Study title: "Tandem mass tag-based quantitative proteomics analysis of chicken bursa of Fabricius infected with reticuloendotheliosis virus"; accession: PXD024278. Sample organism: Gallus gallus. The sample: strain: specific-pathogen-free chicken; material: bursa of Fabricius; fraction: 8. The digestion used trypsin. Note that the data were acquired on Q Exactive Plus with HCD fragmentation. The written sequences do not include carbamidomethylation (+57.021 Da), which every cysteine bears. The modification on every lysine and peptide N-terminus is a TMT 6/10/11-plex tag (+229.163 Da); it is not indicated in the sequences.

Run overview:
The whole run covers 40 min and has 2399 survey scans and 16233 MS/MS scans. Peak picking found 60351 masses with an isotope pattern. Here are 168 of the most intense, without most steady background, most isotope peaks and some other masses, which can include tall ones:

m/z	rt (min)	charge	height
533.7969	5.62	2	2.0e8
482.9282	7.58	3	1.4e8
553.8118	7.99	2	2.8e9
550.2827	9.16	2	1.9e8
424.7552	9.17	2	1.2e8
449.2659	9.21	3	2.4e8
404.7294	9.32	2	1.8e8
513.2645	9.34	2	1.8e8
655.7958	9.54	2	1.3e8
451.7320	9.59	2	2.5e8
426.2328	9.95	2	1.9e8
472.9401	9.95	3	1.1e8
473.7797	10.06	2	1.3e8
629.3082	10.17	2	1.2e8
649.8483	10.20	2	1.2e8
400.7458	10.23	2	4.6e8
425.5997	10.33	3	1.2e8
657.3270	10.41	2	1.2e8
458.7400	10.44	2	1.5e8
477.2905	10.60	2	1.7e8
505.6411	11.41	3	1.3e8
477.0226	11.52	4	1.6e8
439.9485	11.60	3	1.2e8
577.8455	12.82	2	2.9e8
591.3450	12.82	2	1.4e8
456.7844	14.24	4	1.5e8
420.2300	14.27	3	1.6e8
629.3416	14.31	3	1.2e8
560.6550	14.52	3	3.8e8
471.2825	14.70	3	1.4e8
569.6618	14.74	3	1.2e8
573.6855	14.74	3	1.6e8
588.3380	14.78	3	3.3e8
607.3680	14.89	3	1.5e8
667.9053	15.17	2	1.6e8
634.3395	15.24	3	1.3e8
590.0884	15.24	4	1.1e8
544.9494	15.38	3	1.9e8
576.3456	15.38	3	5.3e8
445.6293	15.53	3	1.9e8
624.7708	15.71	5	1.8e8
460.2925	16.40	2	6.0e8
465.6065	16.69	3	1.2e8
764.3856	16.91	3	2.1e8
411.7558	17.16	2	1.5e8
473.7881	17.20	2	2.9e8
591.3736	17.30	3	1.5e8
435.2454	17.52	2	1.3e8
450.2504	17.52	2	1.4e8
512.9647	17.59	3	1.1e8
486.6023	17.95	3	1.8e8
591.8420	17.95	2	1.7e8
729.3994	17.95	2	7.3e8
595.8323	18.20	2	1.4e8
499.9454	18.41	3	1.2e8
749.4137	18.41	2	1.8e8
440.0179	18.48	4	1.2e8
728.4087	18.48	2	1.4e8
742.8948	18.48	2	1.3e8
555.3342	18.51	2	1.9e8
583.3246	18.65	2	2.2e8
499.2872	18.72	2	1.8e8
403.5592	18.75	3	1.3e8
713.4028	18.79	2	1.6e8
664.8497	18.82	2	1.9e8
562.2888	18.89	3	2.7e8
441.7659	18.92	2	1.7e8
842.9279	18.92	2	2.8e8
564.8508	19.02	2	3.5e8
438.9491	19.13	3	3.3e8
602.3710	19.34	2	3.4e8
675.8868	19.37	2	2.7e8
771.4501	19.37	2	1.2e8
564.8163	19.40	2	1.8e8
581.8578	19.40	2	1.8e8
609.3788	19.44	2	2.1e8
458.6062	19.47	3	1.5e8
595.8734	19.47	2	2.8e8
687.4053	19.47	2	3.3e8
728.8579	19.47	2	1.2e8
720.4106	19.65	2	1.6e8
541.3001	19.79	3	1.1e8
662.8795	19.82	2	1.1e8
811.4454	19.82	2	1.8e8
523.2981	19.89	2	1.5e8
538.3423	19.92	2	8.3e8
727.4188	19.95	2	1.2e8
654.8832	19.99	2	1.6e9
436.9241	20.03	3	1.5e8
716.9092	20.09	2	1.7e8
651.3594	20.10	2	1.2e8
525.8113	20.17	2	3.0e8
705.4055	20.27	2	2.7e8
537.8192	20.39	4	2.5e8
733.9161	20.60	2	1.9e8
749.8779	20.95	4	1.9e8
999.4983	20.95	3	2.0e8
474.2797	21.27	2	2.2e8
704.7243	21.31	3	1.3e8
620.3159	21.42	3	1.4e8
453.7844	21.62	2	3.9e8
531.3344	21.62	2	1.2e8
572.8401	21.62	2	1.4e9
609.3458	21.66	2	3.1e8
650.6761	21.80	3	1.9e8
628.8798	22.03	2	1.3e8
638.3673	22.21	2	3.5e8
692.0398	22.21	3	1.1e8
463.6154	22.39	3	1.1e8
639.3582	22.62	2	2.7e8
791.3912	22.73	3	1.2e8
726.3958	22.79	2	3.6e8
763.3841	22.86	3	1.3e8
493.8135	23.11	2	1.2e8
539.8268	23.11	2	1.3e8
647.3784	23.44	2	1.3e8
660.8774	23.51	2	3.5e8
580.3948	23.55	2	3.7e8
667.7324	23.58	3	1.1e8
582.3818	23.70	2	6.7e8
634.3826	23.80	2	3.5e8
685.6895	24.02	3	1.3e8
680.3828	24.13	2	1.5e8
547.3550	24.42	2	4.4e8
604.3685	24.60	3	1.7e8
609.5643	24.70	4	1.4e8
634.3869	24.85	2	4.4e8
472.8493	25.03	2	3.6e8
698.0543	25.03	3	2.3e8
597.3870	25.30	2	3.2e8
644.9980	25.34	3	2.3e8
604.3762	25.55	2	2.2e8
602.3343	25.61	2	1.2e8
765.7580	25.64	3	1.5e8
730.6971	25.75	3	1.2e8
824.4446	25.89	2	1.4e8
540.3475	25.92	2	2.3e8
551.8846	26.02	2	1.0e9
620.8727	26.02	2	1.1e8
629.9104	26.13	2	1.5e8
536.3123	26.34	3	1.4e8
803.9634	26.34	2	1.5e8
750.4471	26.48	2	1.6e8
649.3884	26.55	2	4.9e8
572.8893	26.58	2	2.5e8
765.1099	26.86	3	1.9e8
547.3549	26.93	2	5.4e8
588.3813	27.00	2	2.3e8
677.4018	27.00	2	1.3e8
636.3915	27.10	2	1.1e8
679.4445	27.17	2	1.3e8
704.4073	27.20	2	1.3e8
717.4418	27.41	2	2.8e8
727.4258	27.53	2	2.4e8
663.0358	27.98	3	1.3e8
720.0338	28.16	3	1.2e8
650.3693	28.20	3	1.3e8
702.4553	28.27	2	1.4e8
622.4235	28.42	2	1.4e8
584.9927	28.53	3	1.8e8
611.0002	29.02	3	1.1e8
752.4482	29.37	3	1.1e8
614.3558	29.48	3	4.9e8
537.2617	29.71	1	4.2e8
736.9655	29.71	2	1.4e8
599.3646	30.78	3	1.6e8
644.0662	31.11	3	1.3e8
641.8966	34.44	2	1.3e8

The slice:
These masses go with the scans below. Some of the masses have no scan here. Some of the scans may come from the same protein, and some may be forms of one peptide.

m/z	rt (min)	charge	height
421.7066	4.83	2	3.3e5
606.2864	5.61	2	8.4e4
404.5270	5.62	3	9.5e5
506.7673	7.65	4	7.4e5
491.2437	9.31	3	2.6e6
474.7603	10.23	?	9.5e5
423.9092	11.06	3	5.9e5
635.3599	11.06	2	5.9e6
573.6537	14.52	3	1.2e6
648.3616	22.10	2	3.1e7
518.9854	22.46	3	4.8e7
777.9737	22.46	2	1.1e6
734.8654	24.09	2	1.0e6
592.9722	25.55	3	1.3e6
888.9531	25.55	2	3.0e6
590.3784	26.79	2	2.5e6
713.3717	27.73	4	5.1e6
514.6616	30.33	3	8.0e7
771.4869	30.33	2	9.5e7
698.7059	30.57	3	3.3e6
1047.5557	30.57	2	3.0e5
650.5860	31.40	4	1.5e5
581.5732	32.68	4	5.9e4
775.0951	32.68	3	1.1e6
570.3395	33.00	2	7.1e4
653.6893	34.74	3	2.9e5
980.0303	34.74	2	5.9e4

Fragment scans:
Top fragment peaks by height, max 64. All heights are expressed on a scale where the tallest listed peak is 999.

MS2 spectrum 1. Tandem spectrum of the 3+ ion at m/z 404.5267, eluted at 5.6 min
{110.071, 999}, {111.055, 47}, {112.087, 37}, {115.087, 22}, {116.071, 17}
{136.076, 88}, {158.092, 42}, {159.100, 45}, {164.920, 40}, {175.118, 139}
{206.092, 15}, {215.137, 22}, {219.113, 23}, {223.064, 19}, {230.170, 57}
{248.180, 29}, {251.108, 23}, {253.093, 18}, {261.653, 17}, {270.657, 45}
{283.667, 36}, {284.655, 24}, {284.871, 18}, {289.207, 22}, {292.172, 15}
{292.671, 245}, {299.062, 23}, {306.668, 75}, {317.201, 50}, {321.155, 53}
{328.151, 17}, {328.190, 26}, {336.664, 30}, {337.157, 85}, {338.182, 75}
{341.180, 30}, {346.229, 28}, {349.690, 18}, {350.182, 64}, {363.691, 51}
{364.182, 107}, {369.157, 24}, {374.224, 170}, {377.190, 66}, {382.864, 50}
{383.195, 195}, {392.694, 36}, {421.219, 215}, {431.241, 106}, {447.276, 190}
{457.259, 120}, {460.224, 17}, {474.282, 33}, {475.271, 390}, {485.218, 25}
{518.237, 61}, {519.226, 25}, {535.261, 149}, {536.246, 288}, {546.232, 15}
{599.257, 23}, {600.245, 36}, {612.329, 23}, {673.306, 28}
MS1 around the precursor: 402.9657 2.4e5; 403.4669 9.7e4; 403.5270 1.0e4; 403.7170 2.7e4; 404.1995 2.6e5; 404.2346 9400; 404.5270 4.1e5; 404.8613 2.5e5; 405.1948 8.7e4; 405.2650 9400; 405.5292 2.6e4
Peak labels: y1 +R 175.118 | y2 +Y 338.182 | y3 +M[+15.9949] 485.218 | y4 +N[+0.9840] 600.245 | y5^2 +H 369.157 | b1 +S 317.201 | b2 +G 374.224 | b3 +T 475.271 | b4 +H 612.329 | b4^2 306.668 | b5^2 +N[+0.9840] 364.182 | b7^2 +M[+15.9949]Y 519.226 | y1-NH3 158.092 | y2-NH3 321.155 | y3-CH4SO 421.219 | y4-CH4SO 536.246 | y5-CH4SO 673.306 | y5-CH4SO^2 337.157 | b3-H2O 457.259 | a1 289.207 | a2 346.229 | a3 447.276 | p-CH4SO^3 383.195 | internal-HN[+0.9840] 253.093 | imm. H 110.071 | imm. R-NH3 112.087 | imm. Y 136.076 | whole tag 230.170
Top hit: SGTHN[+0.9840]M[+15.9949]YR, 99%
From: 60S ribosomal protein L18a (RPL18A, F1NPD3)

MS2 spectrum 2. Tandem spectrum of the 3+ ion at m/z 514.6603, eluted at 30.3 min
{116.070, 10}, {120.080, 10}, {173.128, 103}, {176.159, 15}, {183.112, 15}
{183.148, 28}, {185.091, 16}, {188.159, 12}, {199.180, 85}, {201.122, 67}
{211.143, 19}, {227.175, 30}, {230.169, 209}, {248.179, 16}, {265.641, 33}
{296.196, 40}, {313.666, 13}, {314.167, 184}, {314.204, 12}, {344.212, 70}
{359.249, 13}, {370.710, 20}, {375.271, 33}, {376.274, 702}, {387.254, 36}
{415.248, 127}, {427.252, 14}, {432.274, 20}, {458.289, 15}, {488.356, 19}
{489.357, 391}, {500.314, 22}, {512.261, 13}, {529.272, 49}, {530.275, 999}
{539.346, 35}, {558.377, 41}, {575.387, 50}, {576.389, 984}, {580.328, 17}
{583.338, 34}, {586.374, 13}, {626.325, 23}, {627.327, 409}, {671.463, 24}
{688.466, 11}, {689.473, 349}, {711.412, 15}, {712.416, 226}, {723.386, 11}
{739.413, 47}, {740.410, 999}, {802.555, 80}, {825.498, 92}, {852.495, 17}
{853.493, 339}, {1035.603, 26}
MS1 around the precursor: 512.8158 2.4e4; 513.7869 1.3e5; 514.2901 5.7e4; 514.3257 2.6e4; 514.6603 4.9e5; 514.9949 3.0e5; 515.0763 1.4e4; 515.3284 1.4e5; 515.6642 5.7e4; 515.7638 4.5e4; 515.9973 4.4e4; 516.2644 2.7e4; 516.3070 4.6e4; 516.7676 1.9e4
Peak labels: y1 +K 376.274 | y2 +L 489.357 | y3 +S 576.389 | y4 +I 689.473 | y5 +L 802.555 | b1 +N 344.212 | b2 +A 415.248 | b3 +D 530.275 | b4 +P 627.327 | b5 +L 740.410 | b6 +L 853.493 | y1-NH3 359.249 | y3-H2O 558.377 | y4-H2O 671.463 | b3-H2O 512.261 | b5-NH3 723.386 | b8-H2O 1035.603 | a2 387.254 | a5 712.416 | a6 825.498 | internal-IS-CO 173.128 | internal-IS-H2O 183.112 | internal-PL-CO 183.148 | internal-LL-CO 199.180 | internal-IS 201.122 | internal-PL 211.143 | internal-LL 227.175 | internal-LIS-H2O 296.196 | internal-LIS 314.204 | whole tag 230.169
Top hit: NADPLLISLK, 99%
From: Coronin (CORO1C, A0A8V0ZR80)

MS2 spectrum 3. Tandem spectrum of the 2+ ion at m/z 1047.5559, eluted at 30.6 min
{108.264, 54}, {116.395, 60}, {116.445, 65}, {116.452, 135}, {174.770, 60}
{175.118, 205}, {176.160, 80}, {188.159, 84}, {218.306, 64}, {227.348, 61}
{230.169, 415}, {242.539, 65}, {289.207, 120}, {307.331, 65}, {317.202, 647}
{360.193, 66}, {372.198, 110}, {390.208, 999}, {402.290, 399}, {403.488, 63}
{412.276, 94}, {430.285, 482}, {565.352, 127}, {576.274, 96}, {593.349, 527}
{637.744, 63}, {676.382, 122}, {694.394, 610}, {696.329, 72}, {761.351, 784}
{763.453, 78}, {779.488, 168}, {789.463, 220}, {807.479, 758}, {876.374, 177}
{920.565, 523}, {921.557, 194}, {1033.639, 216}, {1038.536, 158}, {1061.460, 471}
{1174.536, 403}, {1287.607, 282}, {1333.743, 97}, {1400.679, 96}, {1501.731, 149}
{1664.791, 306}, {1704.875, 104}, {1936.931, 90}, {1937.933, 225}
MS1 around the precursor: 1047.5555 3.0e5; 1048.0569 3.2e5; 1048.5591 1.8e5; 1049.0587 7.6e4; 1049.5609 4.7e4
Peak labels: y1 +R 175.118 | y3 +QS 390.208 | y5 +AD 576.274 | y7 +NA 761.351 | y8 +D 876.374 | y10 +GQ 1061.460 | y11 +L 1174.536 | y12 +I 1287.607 | y14 +TL 1501.731 | y15 +Y 1664.791 | b1 +S 317.202 | b2 +I 430.285 | b3 +Y 593.349 | b4 +T 694.394 | b5 +L 807.479 | b6 +I 920.565 | b7 +L 1033.639 | b10 +GQD 1333.743 | b14 1704.875 | y3-H2O 372.198 | b2-H2O 412.276 | b4-H2O 676.382 | b5-H2O 789.463 | a1 289.207 | a2 402.290 | a3 565.352 | a5 779.488 | p-H2O^2 1038.536 | whole tag 230.169
Top hit: SIYTLILGQDNAADQSR, 99%
From: ER membrane protein complex subunit 3 (EMC3, E1BQV4)

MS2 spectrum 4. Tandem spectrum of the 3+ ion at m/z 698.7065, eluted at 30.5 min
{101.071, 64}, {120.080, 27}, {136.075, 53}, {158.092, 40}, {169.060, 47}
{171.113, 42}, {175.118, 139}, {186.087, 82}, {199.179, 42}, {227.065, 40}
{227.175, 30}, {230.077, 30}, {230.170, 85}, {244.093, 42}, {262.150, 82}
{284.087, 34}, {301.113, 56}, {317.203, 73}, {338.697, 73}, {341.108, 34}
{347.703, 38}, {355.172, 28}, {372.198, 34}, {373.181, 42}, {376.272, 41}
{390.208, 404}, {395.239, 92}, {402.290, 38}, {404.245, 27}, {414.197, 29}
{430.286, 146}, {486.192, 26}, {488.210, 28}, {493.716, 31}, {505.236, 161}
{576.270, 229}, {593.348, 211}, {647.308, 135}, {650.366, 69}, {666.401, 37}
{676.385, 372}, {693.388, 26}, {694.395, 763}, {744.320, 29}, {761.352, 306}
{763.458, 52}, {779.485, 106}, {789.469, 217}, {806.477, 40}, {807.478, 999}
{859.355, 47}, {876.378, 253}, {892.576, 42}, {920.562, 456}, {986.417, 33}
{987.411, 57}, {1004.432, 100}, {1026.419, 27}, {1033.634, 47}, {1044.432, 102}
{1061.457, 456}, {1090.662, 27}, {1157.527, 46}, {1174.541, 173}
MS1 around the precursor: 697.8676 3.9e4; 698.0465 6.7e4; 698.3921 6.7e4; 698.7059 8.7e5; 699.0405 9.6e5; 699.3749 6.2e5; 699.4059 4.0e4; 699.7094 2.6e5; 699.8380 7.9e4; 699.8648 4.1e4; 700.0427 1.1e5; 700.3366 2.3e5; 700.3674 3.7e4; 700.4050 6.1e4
The same neutral mass as scan 3, in a different charge state and at about the same time. Shared peaks include scan 3's b6, y1, y3, y5, y7, y8, y10 and y11.
Peak labels: y1 +R 175.118 | y2 +S 262.150 | y3 +Q 390.208 | y4 +D 505.236 | y5 +A 576.270 | y6 +A 647.308 | y7 +N 761.352 | y8 +D 876.378 | y9 +Q 1004.432 | y10 +G 1061.457 | y11 +L 1174.541 | b1 +S 317.203 | b2 +I 430.286 | b3 +Y 593.348 | b4 +T 694.395 | b5 +L 807.478 | b6 +I 920.562 | b8 +LG 1090.662 | y1-NH3 158.092 | y3-H2O 372.198 | y3-NH3 373.181 | y4-NH3 488.210 | y7-NH3 744.320 | y8-NH3 859.355 | y9-H2O 986.417 | y9-NH3 987.411 | y9-H2O^2 493.716 | y10-NH3 1044.432 | b4-H2O 676.385 | b5-H2O 789.469 | a2 402.290 | a4 666.401 | a5 779.485 | internal-LG 171.113 | internal-GQ 186.087 | internal-LI-CO 199.179 | internal-LI 227.175 | internal-DN 230.077 | internal-QD 244.093 | internal-GQD 301.113 | internal-LGQD 414.197 | imm. Q 101.071 | imm. Y 136.075 | whole tag 230.170
Top hit: SIYTLILGQDNAADQSR, 99%
From: ER membrane protein complex subunit 3 (EMC3, E1BQV4)

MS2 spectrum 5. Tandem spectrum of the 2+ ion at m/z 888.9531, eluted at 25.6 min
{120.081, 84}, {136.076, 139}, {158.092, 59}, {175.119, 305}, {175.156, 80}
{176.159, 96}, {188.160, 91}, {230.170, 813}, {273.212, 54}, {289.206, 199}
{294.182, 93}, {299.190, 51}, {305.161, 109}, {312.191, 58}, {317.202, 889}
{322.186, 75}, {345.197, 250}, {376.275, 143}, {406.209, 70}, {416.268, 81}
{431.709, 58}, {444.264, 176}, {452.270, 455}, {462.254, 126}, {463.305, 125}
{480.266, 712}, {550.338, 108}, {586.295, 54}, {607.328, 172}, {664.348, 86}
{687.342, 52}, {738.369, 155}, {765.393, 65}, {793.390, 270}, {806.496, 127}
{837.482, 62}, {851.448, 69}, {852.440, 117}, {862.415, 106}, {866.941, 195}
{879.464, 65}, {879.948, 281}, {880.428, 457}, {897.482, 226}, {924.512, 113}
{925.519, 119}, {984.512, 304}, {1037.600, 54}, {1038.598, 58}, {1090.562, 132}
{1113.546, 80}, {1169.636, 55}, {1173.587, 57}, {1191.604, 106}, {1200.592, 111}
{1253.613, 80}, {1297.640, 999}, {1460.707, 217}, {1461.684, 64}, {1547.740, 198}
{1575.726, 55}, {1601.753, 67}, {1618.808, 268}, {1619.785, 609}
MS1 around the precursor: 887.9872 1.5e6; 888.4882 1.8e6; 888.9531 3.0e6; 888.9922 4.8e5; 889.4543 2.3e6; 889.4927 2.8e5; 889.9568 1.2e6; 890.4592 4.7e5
Peak labels: y1 +R 175.119 | y2 +F 322.186 | y4 +YT 586.295 | y5 +T 687.342 | y7 +PL 897.482 | y8 +S 984.512 | y9 +E 1113.546 | y10 +S 1200.592 | y11 +P 1297.640 | y12 +Y 1460.707 | b1 +S 317.202 | b2 +Y 480.266 | b4 +PS 664.348 | b5 +E 793.390 | b6 +S 880.428 | b8 +PL 1090.562 | b9 +T 1191.604 | y1-NH3 158.092 | y2-NH3 305.161 | y3-NH3 406.209 | y7-H2O 879.464 | b2-H2O 462.254 | b6-H2O 862.415 | b9-H2O 1173.587 | a1 289.206 | a2 452.270 | a5 765.393 | p-H2O^2 879.948 | internal-PLT-H2O 294.182 | internal-PLT 312.191 | imm. F 120.081 | imm. Y 136.076 | whole tag 230.170
Top hit: SYPSESPLTYTFR, 99%
From: Laminin subunit gamma 1 (LAMC1, A0A8V0YHZ7)

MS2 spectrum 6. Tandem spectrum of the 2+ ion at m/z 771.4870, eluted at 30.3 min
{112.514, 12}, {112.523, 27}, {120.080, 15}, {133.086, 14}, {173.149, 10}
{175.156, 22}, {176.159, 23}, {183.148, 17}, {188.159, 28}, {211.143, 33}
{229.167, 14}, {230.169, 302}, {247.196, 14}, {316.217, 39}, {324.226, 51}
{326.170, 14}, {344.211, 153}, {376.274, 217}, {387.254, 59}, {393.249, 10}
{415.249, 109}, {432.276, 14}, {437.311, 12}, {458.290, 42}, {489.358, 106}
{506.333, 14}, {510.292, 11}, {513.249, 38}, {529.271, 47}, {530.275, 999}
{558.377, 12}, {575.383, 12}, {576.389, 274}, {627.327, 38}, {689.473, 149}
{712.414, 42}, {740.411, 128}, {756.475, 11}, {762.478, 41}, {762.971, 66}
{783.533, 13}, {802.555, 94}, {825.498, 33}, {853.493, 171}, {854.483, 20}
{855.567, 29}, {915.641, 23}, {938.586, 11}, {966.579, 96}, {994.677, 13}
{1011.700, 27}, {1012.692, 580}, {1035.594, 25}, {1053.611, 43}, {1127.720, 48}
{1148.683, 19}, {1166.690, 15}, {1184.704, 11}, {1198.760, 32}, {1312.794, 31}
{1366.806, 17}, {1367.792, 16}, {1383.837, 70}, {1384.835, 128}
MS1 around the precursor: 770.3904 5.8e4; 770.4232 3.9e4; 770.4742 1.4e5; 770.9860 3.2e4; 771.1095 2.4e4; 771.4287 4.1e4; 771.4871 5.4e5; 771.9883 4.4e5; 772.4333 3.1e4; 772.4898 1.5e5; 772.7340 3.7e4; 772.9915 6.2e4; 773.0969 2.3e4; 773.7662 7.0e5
The same neutral mass as scan 2, in a different charge state and at about the same time. Shared peaks include scan 2's b4, b5, b6, y1, y2, y3, y4 and y5.
Peak labels: y1 +K 376.274 | y2 +L 489.358 | y3 +S 576.389 | y4 +I 689.473 | y5 +L 802.555 | y6 +L 915.641 | y7 +P 1012.692 | y8 +D 1127.720 | y9 +A 1198.760 | b1 +N 344.211 | b2 +A 415.249 | b3 +D 530.275 | b4 +P 627.327 | b5 +L 740.411 | b6 +L 853.493 | b7 +I 966.579 | b8 +S 1053.611 | b9 +L 1166.690 | y3-H2O 558.377 | y7-H2O 994.677 | b3-NH3 513.249 | b8-H2O 1035.594 | b9-H2O 1148.683 | a1 316.217 | a2 387.254 | a5 712.414 | a6 825.498 | a7 938.586 | p-H2O^2 762.478 | p-NH3^2 762.971 | internal-PL-CO 183.148 | internal-PL 211.143 | internal-PLL 324.226 | internal-DPL 326.170 | internal-PLLI 437.311 | whole tag 230.169
Top hit: NADPLLISLK, 99%
From: Coronin (CORO1C, A0A8V0ZR80)

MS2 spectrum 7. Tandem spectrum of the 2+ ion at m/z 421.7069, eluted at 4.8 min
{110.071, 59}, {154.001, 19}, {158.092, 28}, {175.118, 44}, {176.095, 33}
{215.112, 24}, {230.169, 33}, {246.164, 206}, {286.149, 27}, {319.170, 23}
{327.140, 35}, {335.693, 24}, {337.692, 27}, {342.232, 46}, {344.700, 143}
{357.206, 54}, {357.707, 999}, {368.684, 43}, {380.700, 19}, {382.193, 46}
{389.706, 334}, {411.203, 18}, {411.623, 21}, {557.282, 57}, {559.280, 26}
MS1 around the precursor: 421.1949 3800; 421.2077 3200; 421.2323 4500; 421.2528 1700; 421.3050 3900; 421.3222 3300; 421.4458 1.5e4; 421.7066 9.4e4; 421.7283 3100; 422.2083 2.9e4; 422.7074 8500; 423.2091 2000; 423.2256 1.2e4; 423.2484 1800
Peak labels: no ion series assigned
Top hit: unknown

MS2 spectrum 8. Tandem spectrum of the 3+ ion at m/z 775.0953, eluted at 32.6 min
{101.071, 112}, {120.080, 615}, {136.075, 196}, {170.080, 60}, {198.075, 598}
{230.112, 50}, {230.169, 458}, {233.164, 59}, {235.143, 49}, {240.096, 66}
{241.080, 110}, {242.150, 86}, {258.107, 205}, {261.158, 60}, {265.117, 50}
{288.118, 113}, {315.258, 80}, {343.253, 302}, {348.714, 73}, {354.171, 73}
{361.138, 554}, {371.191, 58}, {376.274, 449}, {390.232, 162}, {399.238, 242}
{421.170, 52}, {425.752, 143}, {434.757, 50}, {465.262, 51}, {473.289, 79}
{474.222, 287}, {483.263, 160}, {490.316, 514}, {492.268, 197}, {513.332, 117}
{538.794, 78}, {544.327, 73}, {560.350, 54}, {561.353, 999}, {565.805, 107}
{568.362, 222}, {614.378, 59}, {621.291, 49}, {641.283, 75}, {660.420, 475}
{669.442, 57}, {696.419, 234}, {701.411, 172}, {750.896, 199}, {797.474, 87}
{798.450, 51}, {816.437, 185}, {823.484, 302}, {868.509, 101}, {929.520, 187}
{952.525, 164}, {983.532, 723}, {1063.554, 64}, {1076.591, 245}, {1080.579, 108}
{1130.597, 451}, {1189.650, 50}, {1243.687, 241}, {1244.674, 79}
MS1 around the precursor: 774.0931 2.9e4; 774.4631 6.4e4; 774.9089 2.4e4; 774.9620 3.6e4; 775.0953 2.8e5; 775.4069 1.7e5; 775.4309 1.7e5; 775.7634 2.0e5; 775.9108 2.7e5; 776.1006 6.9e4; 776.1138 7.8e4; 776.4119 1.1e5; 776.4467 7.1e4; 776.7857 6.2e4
Peak labels: y1 +K 376.274 | y2 +N 490.316 | y3 +A 561.353 | y4 +V 660.420 | y5 +Y 823.484 | y6 +E 952.525 | y7 +Q 1080.579 | b1 +L 343.253 | b3 +PQ 568.362 | b4 +Q 696.419 | b5 +T 797.474 | b6 +A 868.509 | b7 +D 983.532 | b8 +F 1130.597 | b9 +L 1243.687 | y2-NH3 473.289 | y3-NH3 544.327 | y7-NH3 1063.554 | a1 315.258 | internal-QT 230.112 | internal-FL-CO 233.164 | internal-QE-H2O 240.096 | internal-LQ 242.150 | internal-QE 258.107 | internal-FL 261.158 | internal-TAD 288.118 | internal-LQE 371.191 | internal-QEY 421.170 | internal-PQQTAD 641.283 | imm. Q 101.071 | imm. F 120.080 | imm. Y 136.075 | whole tag 230.169
Top hit: LPQQTADFLQEYVANK, 99%
From: A-kinase anchoring protein 8 like (AKAP8L, A0A8V0XAX3)

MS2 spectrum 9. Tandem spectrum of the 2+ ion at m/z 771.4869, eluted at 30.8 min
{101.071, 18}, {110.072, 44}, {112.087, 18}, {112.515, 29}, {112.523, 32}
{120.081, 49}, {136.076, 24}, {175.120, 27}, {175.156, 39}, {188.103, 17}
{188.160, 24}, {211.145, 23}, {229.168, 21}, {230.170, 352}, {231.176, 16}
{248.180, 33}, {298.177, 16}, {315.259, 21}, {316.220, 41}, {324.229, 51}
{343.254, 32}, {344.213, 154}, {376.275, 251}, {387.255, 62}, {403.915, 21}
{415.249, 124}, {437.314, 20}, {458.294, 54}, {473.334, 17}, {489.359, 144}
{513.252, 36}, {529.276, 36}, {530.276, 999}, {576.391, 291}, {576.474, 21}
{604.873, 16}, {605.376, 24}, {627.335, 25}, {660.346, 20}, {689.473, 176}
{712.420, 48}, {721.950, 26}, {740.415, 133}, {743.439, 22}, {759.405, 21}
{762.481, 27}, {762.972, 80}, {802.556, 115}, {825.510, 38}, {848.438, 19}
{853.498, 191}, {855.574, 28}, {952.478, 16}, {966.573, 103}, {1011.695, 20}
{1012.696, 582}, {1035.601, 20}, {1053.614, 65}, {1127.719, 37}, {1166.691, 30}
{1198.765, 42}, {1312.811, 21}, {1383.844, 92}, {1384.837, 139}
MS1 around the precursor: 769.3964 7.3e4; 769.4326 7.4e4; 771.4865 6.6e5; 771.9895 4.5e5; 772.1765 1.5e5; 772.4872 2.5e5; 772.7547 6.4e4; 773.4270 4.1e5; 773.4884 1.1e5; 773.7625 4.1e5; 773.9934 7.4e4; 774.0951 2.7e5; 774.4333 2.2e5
The same neutral mass as scan 2, in a different charge state. Recurring here: that scan's b4, b5, b6, y1, y2, y3, y4 and y5.
Peak labels: y1 +K 376.275 | y2 +L 489.359 | y3 +S 576.391 | y4 +I 689.473 | y5 +L 802.556 | y7 +PL 1012.696 | y8 +D 1127.719 | y9 +A 1198.765 | b1 +N 344.213 | b2 +A 415.249 | b3 +D 530.276 | b4 +P 627.335 | b5 +L 740.415 | b6 +L 853.498 | b7 +I 966.573 | b8 +S 1053.614 | b9 +L 1166.691 | b3-NH3 513.252 | b8-H2O 1035.601 | a1 316.220 | a2 387.255 | a5 712.420 | p-H2O^2 762.481 | p-NH3^2 762.972 | internal-PL 211.145 | internal-PLL 324.229 | internal-PLLI 437.314 | whole tag 230.170
Top hit: NADPLLISLK, 99%
From: Coronin (CORO1C, A0A8V0ZR80)

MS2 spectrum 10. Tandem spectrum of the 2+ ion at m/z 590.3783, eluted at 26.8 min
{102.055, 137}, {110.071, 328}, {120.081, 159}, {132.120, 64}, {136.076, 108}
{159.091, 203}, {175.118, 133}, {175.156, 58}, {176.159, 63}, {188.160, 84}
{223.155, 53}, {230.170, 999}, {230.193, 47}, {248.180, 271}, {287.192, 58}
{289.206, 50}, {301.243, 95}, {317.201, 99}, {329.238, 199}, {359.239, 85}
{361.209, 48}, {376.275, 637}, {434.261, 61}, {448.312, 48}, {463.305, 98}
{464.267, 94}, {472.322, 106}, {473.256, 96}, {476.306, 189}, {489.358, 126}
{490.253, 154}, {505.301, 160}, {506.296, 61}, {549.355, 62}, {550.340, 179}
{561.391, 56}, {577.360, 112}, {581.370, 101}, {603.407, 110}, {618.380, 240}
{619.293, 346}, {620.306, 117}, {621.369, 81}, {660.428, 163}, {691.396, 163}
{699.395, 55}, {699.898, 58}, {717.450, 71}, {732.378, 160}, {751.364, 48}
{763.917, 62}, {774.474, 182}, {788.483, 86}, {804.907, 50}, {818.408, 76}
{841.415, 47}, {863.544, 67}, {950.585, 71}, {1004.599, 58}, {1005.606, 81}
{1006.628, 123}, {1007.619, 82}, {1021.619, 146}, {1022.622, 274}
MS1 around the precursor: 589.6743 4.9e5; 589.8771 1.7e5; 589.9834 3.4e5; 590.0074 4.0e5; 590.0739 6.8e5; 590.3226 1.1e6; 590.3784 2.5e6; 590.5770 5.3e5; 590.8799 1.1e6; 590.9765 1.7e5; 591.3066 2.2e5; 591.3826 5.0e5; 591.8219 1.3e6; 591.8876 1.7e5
Peak labels: y1 +K 376.275 | y2 +S 463.305 | b3 +FLL 603.407 | b4 +G 660.428 | b5 +G 717.450 | p-H2O^2 581.370 | imm. F 120.081 | whole tag 230.170
Top hit: FLLGGSK, 50%; else GFSGILK, 5%
The fragments do not clearly separate these candidates.
From: Granule associated Rac and RHOG effector 1 (GARRE1, A0A8V0Y1I7), if the peptide is right
Probably co-isolated: GFALVGVGSEASSK/3 at m/z 589.67, with b2 434.261 | b3 505.301 | y3 550.340 | b4 618.380 | b6 774.474

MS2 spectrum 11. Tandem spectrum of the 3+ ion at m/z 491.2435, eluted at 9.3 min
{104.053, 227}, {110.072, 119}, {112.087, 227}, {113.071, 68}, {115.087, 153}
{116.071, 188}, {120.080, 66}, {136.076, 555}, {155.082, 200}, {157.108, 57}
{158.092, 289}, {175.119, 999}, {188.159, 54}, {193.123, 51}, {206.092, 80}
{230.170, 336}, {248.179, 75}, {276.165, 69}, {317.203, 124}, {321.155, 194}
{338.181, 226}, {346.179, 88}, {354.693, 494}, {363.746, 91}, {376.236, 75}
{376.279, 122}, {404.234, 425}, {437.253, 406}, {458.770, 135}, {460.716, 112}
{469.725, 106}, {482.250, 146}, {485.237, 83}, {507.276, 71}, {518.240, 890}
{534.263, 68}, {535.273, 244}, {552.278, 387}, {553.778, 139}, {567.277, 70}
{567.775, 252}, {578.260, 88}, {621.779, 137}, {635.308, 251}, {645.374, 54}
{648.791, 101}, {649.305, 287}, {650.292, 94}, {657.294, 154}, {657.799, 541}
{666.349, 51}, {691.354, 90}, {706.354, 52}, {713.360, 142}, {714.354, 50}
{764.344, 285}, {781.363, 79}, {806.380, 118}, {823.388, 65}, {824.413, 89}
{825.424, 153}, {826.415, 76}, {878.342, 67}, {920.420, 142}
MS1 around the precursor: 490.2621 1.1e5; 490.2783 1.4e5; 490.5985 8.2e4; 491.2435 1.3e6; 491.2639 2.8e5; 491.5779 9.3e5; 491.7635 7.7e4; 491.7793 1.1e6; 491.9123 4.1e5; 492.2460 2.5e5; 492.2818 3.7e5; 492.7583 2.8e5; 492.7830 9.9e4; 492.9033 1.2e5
Peak labels: y1 +R 175.119 | y2 +Y 338.181 | y3 +V 437.253 | y4 +D 552.278 | y5^2 +R 354.693 | y9^2 578.260 | b1 +S 317.203 | b2 +S 404.234 | b3 +M 535.273 | b5 +ND 764.344 | b7^2 +RD 518.240 | b8^2 +V 567.775 | y1-H2O 157.108 | y1-NH3 158.092 | y2-NH3 321.155 | y4-H2O 534.263 | y5-NH3 691.354 | y5-NH3^2 346.179 | y6-NH3 806.380 | y7-NH3 920.420 | y7-NH3^2 460.716 | a2 376.236 | a3 507.276 | p-H2O^3 485.237 | imm. M 104.053 | imm. R-NH3 112.087 | imm. Y 136.076 | whole tag 230.170
Top hit: SSMNDRDVYR, 99%
From: A-kinase anchoring protein 8 like (AKAP8L, A0A8V0XAX3)

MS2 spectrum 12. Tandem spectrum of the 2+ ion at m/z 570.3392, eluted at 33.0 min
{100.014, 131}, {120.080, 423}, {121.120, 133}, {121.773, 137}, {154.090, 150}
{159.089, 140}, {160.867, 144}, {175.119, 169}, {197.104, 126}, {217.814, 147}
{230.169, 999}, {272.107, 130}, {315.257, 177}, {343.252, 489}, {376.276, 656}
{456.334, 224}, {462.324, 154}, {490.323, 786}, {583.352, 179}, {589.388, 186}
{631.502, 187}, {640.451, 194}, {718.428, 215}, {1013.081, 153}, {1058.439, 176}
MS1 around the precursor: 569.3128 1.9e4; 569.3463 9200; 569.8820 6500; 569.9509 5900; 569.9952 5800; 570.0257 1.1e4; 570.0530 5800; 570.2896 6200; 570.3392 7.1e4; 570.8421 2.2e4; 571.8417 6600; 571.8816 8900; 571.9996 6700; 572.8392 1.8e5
Peak labels: no ion series assigned
Top hit: not identified

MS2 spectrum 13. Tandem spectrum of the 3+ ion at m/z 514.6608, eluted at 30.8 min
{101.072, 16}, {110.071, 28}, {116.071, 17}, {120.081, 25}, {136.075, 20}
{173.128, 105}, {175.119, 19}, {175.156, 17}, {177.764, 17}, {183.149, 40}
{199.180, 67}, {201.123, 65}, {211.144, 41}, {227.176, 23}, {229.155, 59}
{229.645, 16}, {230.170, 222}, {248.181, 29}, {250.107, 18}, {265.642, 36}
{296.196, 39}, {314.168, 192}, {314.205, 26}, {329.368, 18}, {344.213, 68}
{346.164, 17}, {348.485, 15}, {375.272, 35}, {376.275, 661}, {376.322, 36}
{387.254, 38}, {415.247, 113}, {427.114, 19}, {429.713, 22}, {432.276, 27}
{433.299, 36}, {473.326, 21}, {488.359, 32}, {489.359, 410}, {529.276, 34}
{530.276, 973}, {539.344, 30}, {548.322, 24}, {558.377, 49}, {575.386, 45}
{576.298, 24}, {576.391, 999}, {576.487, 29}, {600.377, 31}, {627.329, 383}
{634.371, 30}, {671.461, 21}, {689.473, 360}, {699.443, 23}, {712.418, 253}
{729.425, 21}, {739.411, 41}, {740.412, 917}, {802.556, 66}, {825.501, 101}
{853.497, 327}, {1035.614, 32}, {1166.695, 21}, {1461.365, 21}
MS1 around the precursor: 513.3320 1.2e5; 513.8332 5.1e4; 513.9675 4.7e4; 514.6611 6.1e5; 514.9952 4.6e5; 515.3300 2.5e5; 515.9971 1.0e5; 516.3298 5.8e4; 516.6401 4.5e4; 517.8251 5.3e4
The same neutral mass as scan 6, at another charge. The peaks in common include that scan's b5, b6, b9, y1, y2, y3, y4 and y5.
Peak labels: y1 +K 376.275 | y2 +L 489.359 | y3 +S 576.391 | y4 +I 689.473 | y5 +L 802.556 | b1 +N 344.213 | b2 +A 415.247 | b3 +D 530.276 | b4 +P 627.329 | b5 +L 740.412 | b6 +L 853.497 | b9 +ISL 1166.695 | y3-H2O 558.377 | y4-H2O 671.461 | a2 387.254 | a5 712.418 | a6 825.501 | internal-IS-CO 173.128 | internal-PL-CO 183.149 | internal-LL-CO 199.180 | internal-IS 201.123 | internal-PL 211.144 | internal-LL 227.176 | internal-LIS-H2O 296.196 | internal-LIS 314.205 | whole tag 230.170
Top hit: NADPLLISLK, 99%
From: Coronin (CORO1C, A0A8V0ZR80)

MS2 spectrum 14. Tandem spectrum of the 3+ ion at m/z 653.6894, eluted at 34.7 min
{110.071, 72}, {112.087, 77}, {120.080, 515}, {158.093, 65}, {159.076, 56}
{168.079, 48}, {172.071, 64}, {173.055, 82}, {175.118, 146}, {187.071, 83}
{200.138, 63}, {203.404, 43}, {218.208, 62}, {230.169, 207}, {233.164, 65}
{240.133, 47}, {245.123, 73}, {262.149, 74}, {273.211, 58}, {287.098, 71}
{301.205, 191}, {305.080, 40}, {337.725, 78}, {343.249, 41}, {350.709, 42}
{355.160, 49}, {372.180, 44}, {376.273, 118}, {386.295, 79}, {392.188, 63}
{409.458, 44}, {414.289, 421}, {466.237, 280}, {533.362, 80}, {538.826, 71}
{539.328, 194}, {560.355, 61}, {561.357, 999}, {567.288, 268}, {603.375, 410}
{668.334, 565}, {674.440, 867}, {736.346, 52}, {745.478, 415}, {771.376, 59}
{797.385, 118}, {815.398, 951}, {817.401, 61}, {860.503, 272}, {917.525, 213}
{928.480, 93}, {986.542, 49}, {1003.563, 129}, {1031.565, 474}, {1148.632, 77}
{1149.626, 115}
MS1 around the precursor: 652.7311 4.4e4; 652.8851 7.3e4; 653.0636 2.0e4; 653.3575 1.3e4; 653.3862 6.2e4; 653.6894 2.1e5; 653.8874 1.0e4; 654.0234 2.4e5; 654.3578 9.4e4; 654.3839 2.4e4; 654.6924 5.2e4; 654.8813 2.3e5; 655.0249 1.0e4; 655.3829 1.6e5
Peak labels: y1 +R 175.118 | y2 +S 262.149 | y4 +GF 466.237 | y5 +T 567.288 | y6 +T 668.334 | y7 +F 815.398 | y8 +I 928.480 | b1 +A 301.205 | b2 +I 414.289 | b3 +F 561.357 | b4 +L 674.440 | b5 +A 745.478 | b6 +D 860.503 | b7 +G 917.525 | b8 +N 1031.565 | y1-NH3 158.093 | y2-NH3 245.123 | y3-NH3 392.188 | y7-H2O 797.385 | a1 273.211 | a2 386.295 | a3 533.362 | internal-TG 159.076 | internal-GN 172.071 | internal-DG 173.055 | internal-AD 187.071 | internal-DGN 287.098 | imm. R-NH3 112.087 | imm. F 120.080 | whole tag 230.169
Top hit: AIFLADGNIFTTGFSR, 99%
From: Coronin (CORO1C, A0A8V0ZR80)

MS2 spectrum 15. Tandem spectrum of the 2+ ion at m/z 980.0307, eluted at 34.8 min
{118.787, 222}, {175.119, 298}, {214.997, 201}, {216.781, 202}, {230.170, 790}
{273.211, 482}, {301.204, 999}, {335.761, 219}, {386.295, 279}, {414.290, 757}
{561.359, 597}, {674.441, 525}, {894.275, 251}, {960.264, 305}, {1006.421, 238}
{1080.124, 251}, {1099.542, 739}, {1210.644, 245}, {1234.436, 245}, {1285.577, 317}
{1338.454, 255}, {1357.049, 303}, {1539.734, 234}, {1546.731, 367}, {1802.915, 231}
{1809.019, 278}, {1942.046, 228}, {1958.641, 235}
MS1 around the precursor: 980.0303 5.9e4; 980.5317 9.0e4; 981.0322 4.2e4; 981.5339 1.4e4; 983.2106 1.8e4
The same neutral mass as scan 14, at another charge and at about the same time. The peaks in common include scan 14's b1, b2, b3, b4 and y1.
Peak labels: y1 +R 175.119 | y10 1099.542 | b1 +A 301.204 | b2 +I 414.290 | b3 +F 561.359 | b4 +L 674.441 | a1 273.211 | a2 386.295 | whole tag 230.170
Top hit: AIFLADGNIFTTGFSR, 90%
From: Coronin (CORO1C, A0A8V0ZR80)

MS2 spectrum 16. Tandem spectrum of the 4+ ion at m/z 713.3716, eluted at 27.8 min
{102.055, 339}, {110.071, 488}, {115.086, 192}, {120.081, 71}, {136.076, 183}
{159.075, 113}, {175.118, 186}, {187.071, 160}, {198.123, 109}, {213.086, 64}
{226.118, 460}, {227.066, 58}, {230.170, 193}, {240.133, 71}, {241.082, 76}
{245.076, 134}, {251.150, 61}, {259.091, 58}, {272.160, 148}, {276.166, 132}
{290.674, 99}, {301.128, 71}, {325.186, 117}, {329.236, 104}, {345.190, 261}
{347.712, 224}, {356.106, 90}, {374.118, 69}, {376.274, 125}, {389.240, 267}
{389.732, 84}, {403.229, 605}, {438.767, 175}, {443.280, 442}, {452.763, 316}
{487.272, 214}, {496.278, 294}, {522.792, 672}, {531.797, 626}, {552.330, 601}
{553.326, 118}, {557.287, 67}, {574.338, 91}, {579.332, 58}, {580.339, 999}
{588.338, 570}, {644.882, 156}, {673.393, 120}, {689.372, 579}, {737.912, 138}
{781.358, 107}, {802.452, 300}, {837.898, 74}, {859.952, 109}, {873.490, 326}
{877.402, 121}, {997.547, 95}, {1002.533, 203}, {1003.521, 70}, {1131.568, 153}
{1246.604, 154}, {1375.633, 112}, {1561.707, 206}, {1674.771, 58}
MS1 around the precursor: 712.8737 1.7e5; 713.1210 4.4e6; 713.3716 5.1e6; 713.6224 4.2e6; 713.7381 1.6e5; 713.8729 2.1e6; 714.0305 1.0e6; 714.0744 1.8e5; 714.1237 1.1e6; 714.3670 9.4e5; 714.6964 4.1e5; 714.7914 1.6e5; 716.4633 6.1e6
Peak labels: y1 +R 175.118 | y9^2 644.882 | y11^2 +DA 737.912 | y18^2 1131.568 | b5 689.372 | b8 +QVS 1003.521 | b10 +EN 1246.604 | b11 +E 1375.633 | b13 +DA 1561.707 | imm. E 102.055 | whole tag 230.170
Top hit: SVDGTQVSENEDAAVSDVERKR picked at isotope +1, 65%
From: A-kinase anchoring protein 12 (AKAP12, A0A8V0XQ88), if the peptide is right

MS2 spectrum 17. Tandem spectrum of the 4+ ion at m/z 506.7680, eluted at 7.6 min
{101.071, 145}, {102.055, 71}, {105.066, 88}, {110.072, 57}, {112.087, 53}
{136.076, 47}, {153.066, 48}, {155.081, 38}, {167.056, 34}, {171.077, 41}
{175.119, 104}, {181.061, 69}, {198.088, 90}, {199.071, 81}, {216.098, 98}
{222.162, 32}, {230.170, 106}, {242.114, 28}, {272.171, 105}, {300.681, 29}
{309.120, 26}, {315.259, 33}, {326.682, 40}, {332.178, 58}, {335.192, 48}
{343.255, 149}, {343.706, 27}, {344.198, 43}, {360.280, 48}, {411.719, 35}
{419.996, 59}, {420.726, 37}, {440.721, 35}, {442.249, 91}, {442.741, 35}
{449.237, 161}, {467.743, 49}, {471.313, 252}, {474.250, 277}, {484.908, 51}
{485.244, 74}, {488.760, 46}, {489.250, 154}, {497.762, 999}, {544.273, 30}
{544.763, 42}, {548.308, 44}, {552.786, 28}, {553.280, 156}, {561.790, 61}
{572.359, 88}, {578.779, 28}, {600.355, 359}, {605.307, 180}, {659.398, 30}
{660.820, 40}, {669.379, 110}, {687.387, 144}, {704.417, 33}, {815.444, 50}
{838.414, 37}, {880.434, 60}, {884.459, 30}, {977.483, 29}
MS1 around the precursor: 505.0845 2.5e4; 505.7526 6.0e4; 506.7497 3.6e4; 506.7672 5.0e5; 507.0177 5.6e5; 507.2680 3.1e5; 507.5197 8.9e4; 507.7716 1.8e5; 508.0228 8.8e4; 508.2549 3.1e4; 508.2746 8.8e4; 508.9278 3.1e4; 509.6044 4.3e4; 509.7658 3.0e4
Peak labels: y1 +R 175.119 | y2 +P 272.171 | y5^2 +SHR 326.682 | y7^2 +ST 420.726 | y8^2 +G 449.237 | y9^2 +P 497.762 | y9^3 332.178 | y10^2 +Q 561.790 | y11^2 +S 605.307 | b1 +L 343.255 | b2 +Q 471.313 | b3 +E 600.355 | b4 +S 687.387 | b5 +Q 815.444 | y4-NH3 548.308 | y7-H2O^2 411.719 | y8-NH3 880.434 | y8-NH3^2 440.721 | y9-NH3 977.483 | y9-H2O^2 488.760 | y9-NH3^2 489.250 | y10-H2O^2 552.786 | y10-NH3^2 553.280 | y12-NH3^2 660.820 | b4-H2O 669.379 | b6-H2O 884.459 | a1 315.259 | a3 572.359 | internal-PG 155.081 | internal-SQ-H2O 198.088 | internal-SQ 216.098 | internal-PGS 242.114 | imm. Q 101.071 | imm. E 102.055 | imm. H 110.072 | imm. R-NH3 112.087 | whole tag 230.170
Top hit: LQESQSQPGSTSHRPR, 99%
From: WD repeat and FYVE domain containing 3 (WDFY3, A0A3Q2TTY6)

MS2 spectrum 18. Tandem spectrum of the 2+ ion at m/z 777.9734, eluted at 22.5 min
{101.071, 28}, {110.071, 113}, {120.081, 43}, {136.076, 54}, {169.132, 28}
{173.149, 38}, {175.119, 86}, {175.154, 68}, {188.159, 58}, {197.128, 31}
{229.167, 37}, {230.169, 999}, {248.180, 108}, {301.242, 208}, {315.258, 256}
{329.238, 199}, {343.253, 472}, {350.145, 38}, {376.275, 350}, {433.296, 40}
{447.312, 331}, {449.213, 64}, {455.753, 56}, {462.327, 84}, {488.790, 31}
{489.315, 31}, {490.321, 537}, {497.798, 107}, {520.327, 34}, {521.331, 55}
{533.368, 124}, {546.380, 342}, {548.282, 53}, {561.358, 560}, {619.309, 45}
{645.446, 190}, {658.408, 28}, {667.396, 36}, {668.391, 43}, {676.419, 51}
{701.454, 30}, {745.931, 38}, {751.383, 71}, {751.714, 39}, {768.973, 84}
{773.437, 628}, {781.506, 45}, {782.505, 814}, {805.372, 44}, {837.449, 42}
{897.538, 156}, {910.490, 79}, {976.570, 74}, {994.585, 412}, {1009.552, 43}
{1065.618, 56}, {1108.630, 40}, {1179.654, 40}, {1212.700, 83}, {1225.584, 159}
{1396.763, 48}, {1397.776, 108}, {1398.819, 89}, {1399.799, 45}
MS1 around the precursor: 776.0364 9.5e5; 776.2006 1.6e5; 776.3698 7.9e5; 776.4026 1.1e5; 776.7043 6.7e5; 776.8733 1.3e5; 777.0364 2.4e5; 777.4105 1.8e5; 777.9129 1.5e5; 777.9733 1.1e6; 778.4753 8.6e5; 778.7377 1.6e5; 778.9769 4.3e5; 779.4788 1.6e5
Peak labels: y1 +K 376.275 | y2 +A 447.312 | y3 +V 546.380 | y4 +V 645.446 | y5 +H 782.505 | y6 +N[+0.9840] 897.538 | y7 +P 994.585 | y7^2 497.798 | y8 +A 1065.618 | y9 +F 1212.700 | b1 +I 343.253 | b2 +F 490.321 | b3 +A 561.358 | b4 +P 658.408 | b5 +N[+0.9840] 773.437 | b6 +H 910.490 | b6^2 455.753 | b7 +V 1009.552 | b8 +V 1108.630 | a1 315.258 | a2 462.327 | a3 533.368 | p-H2O^2 768.973 | internal-PN[+0.9840]H 350.145 | internal-PN[+0.9840]HV 449.213 | internal-PN[+0.9840]HVV 548.282 | imm. H 110.071 | imm. F 120.081 | whole tag 230.169
Top hit: IFAPN[+0.9840]HVVAK, 99%
From: 60S ribosomal protein L18a (RPL18A, F1NPD3)

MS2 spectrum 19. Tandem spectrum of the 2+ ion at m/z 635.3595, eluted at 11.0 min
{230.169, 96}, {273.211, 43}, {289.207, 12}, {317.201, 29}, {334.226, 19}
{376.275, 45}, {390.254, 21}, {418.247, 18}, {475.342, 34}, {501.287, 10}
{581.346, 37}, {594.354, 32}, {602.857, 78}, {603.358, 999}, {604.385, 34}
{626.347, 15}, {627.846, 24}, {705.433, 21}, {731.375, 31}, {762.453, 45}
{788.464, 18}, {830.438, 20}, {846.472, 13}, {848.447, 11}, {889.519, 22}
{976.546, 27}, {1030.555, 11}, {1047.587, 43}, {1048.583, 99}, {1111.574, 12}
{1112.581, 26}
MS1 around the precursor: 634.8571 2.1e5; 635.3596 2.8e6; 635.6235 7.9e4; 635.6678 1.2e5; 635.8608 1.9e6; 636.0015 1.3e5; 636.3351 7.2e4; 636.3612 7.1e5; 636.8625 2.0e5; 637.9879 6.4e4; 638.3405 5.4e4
Peak labels: y1 +K 376.275 | y2 +V 475.342 | y3 +E 604.385 | y4 +T 705.433 | b1 +S 317.201 | b2 +T 418.247 | y5-CH4SO 788.464 | y6-CH4SO 889.519 | b3-CH4SO 501.287 | b5-CH4SO 731.375 | b6-CH4SO 830.438 | a1 289.207 | a2 390.254 | p-CH4SO^2 603.358 | p-H2O^2 626.347 | whole tag 230.169
Top hit: STM[+15.9949]TEVK, 90%
From: Serine-threonine kinase receptor-associated protein (STRAP, Q5ZL33)

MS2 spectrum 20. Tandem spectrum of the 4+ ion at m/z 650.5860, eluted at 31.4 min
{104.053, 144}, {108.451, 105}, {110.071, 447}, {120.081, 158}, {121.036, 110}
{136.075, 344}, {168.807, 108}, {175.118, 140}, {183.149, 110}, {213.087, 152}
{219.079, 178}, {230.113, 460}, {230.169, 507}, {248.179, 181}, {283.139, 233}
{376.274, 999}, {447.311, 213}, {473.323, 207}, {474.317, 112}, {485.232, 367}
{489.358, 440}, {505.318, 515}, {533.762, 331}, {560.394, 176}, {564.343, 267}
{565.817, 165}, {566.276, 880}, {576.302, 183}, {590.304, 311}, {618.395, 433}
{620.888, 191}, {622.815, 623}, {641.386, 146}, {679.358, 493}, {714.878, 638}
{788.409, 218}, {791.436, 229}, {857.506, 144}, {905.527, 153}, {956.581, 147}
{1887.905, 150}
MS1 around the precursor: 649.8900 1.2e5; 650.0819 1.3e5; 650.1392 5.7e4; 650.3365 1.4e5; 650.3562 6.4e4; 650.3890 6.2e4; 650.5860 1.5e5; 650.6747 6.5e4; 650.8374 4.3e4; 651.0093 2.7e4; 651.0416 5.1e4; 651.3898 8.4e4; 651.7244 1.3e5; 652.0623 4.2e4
Peak labels: y1 +K 376.274 | y2 +E 505.318 | y3 +L 618.395 | b8^2 566.276 | b9^2 +L 622.815 | b10^2 +I 679.358 | b11^2 +A 714.878 | internal-AM[+15.9949] 219.079 | imm. M 104.053 | whole tag 230.169
Top hit: GRVEDTEDLIAM[+15.9949]ASDMLEK picked at isotope +2, 70%; else GRVEDTEDLIAMASDM[+15.9949]LEK picked at isotope +2, 20%
Too few site-determining ions to place the modification firmly.
From: Laminin subunit gamma 1 (LAMC1, A0A8V0YHZ7)

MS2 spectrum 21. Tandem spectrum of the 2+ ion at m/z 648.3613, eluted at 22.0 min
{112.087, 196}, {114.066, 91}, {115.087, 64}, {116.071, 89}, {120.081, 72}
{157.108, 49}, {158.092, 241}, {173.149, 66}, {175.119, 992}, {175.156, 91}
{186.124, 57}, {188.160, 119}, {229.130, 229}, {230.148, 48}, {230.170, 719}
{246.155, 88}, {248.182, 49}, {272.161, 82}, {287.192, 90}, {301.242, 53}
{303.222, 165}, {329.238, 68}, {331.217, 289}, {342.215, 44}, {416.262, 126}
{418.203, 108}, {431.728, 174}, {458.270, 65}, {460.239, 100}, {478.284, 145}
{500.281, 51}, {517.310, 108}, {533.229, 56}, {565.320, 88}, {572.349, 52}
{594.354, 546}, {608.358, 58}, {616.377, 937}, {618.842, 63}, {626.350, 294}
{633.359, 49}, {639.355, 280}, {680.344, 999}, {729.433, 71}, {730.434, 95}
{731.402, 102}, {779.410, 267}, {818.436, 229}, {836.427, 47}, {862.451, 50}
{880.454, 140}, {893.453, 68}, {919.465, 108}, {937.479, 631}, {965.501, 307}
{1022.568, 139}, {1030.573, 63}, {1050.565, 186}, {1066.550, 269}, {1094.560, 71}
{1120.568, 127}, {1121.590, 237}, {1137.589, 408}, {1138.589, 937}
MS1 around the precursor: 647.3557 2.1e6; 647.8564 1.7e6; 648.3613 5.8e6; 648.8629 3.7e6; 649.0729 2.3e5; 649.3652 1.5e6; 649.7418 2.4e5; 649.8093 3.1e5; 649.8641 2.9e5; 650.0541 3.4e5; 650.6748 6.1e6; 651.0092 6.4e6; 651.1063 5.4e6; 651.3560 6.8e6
Peak labels: y1 +R 175.119 | y2 +A 246.155 | y4 +GL 416.262 | y5 +T 517.310 | y6 +V 616.377 | y7 +D 731.402 | y8 +S 818.436 | y9 +F 965.501 | b1 +T 331.217 | b2 +F 478.284 | b3 +S 565.320 | b4 +D 680.344 | b5 +V 779.410 | b6 +T 880.454 | b7 +G 937.479 | b8 +L 1050.565 | b9 +A 1121.590 | y1-H2O 157.108 | y1-NH3 158.092 | y2-NH3 229.130 | y3-NH3 342.215 | y5-NH3 500.281 | b6-H2O 862.451 | b7-H2O 919.465 | a1 303.222 | a8 1022.568 | p-H2O^2 639.355 | internal-TGL 272.161 | imm. R-NH3 112.087 | imm. F 120.081 | whole tag 230.170
Top hit: TFSDVTGLAR, 99%
From: Laminin subunit gamma 1 (LAMC1, A0A8V0YHZ7)

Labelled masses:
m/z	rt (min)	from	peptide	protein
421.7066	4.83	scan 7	no label	-
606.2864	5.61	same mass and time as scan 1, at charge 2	SGTHN[+0.9840]M[+15.9949]YR	RPL18A
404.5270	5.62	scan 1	SGTHN[+0.9840]M[+15.9949]YR	RPL18A
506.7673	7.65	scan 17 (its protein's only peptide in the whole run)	LQESQSQPGSTSHRPR	WDFY3 (rests on one peptide)
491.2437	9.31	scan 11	SSMNDRDVYR	AKAP8L
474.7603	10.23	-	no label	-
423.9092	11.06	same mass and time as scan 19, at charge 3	STM[+15.9949]TEVK	STRAP
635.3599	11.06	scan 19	STM[+15.9949]TEVK	STRAP
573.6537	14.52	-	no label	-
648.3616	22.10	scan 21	TFSDVTGLAR	LAMC1
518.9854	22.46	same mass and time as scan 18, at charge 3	IFAPN[+0.9840]HVVAK	RPL18A
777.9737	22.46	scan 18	IFAPN[+0.9840]HVVAK	RPL18A
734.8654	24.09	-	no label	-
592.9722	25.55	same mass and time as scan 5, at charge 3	SYPSESPLTYTFR	LAMC1
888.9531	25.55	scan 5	SYPSESPLTYTFR	LAMC1
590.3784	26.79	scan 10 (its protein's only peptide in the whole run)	FLLGGSK (only a guess)	GARRE1, if the peptide is right (rests on one peptide)
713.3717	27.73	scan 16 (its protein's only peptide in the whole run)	SVDGTQVSENEDAAVSDVERKR picked at isotope +1 (uncertain)	AKAP12, if the peptide is right (rests on one peptide)
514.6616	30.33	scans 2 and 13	NADPLLISLK	CORO1C
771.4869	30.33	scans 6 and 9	NADPLLISLK	CORO1C
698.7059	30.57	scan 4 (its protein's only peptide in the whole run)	SIYTLILGQDNAADQSR	EMC3 (rests on one peptide)
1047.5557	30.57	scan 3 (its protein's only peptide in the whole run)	SIYTLILGQDNAADQSR	EMC3 (rests on one peptide)
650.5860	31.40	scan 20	GRVEDTEDLIAM[+15.9949]ASDMLEK picked at isotope +2 (site uncertain)	LAMC1
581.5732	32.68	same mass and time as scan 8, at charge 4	LPQQTADFLQEYVANK	AKAP8L
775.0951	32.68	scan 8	LPQQTADFLQEYVANK	AKAP8L
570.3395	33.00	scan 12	no label	-
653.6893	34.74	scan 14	AIFLADGNIFTTGFSR	CORO1C
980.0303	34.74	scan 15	AIFLADGNIFTTGFSR	CORO1C

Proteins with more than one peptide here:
- Scans 1 and 18: 2 peptides of 60S ribosomal protein L18a (RPL18A, F1NPD3). These scans cover residues 3-12 and 59-66 of its 147 residues.
- Scans 2, 6, 9, 13, 14 and 15: 2 peptides of Coronin (CORO1C, A0A8V0ZR80). These scans cover residues 589-604 and 747-756 of its 839 residues.
- Scans 5, 20 and 21: 3 peptides of Laminin subunit gamma 1 (LAMC1, A0A8V0YHZ7). These scans cover residues 608-620, 1130-1148 and 1444-1453 of its 1603 residues.
- Scans 8 and 11: 2 peptides of A-kinase anchoring protein 8 like (AKAP8L, A0A8V0XAX3). These scans cover residues 156-165 and 453-468 of its 754 residues.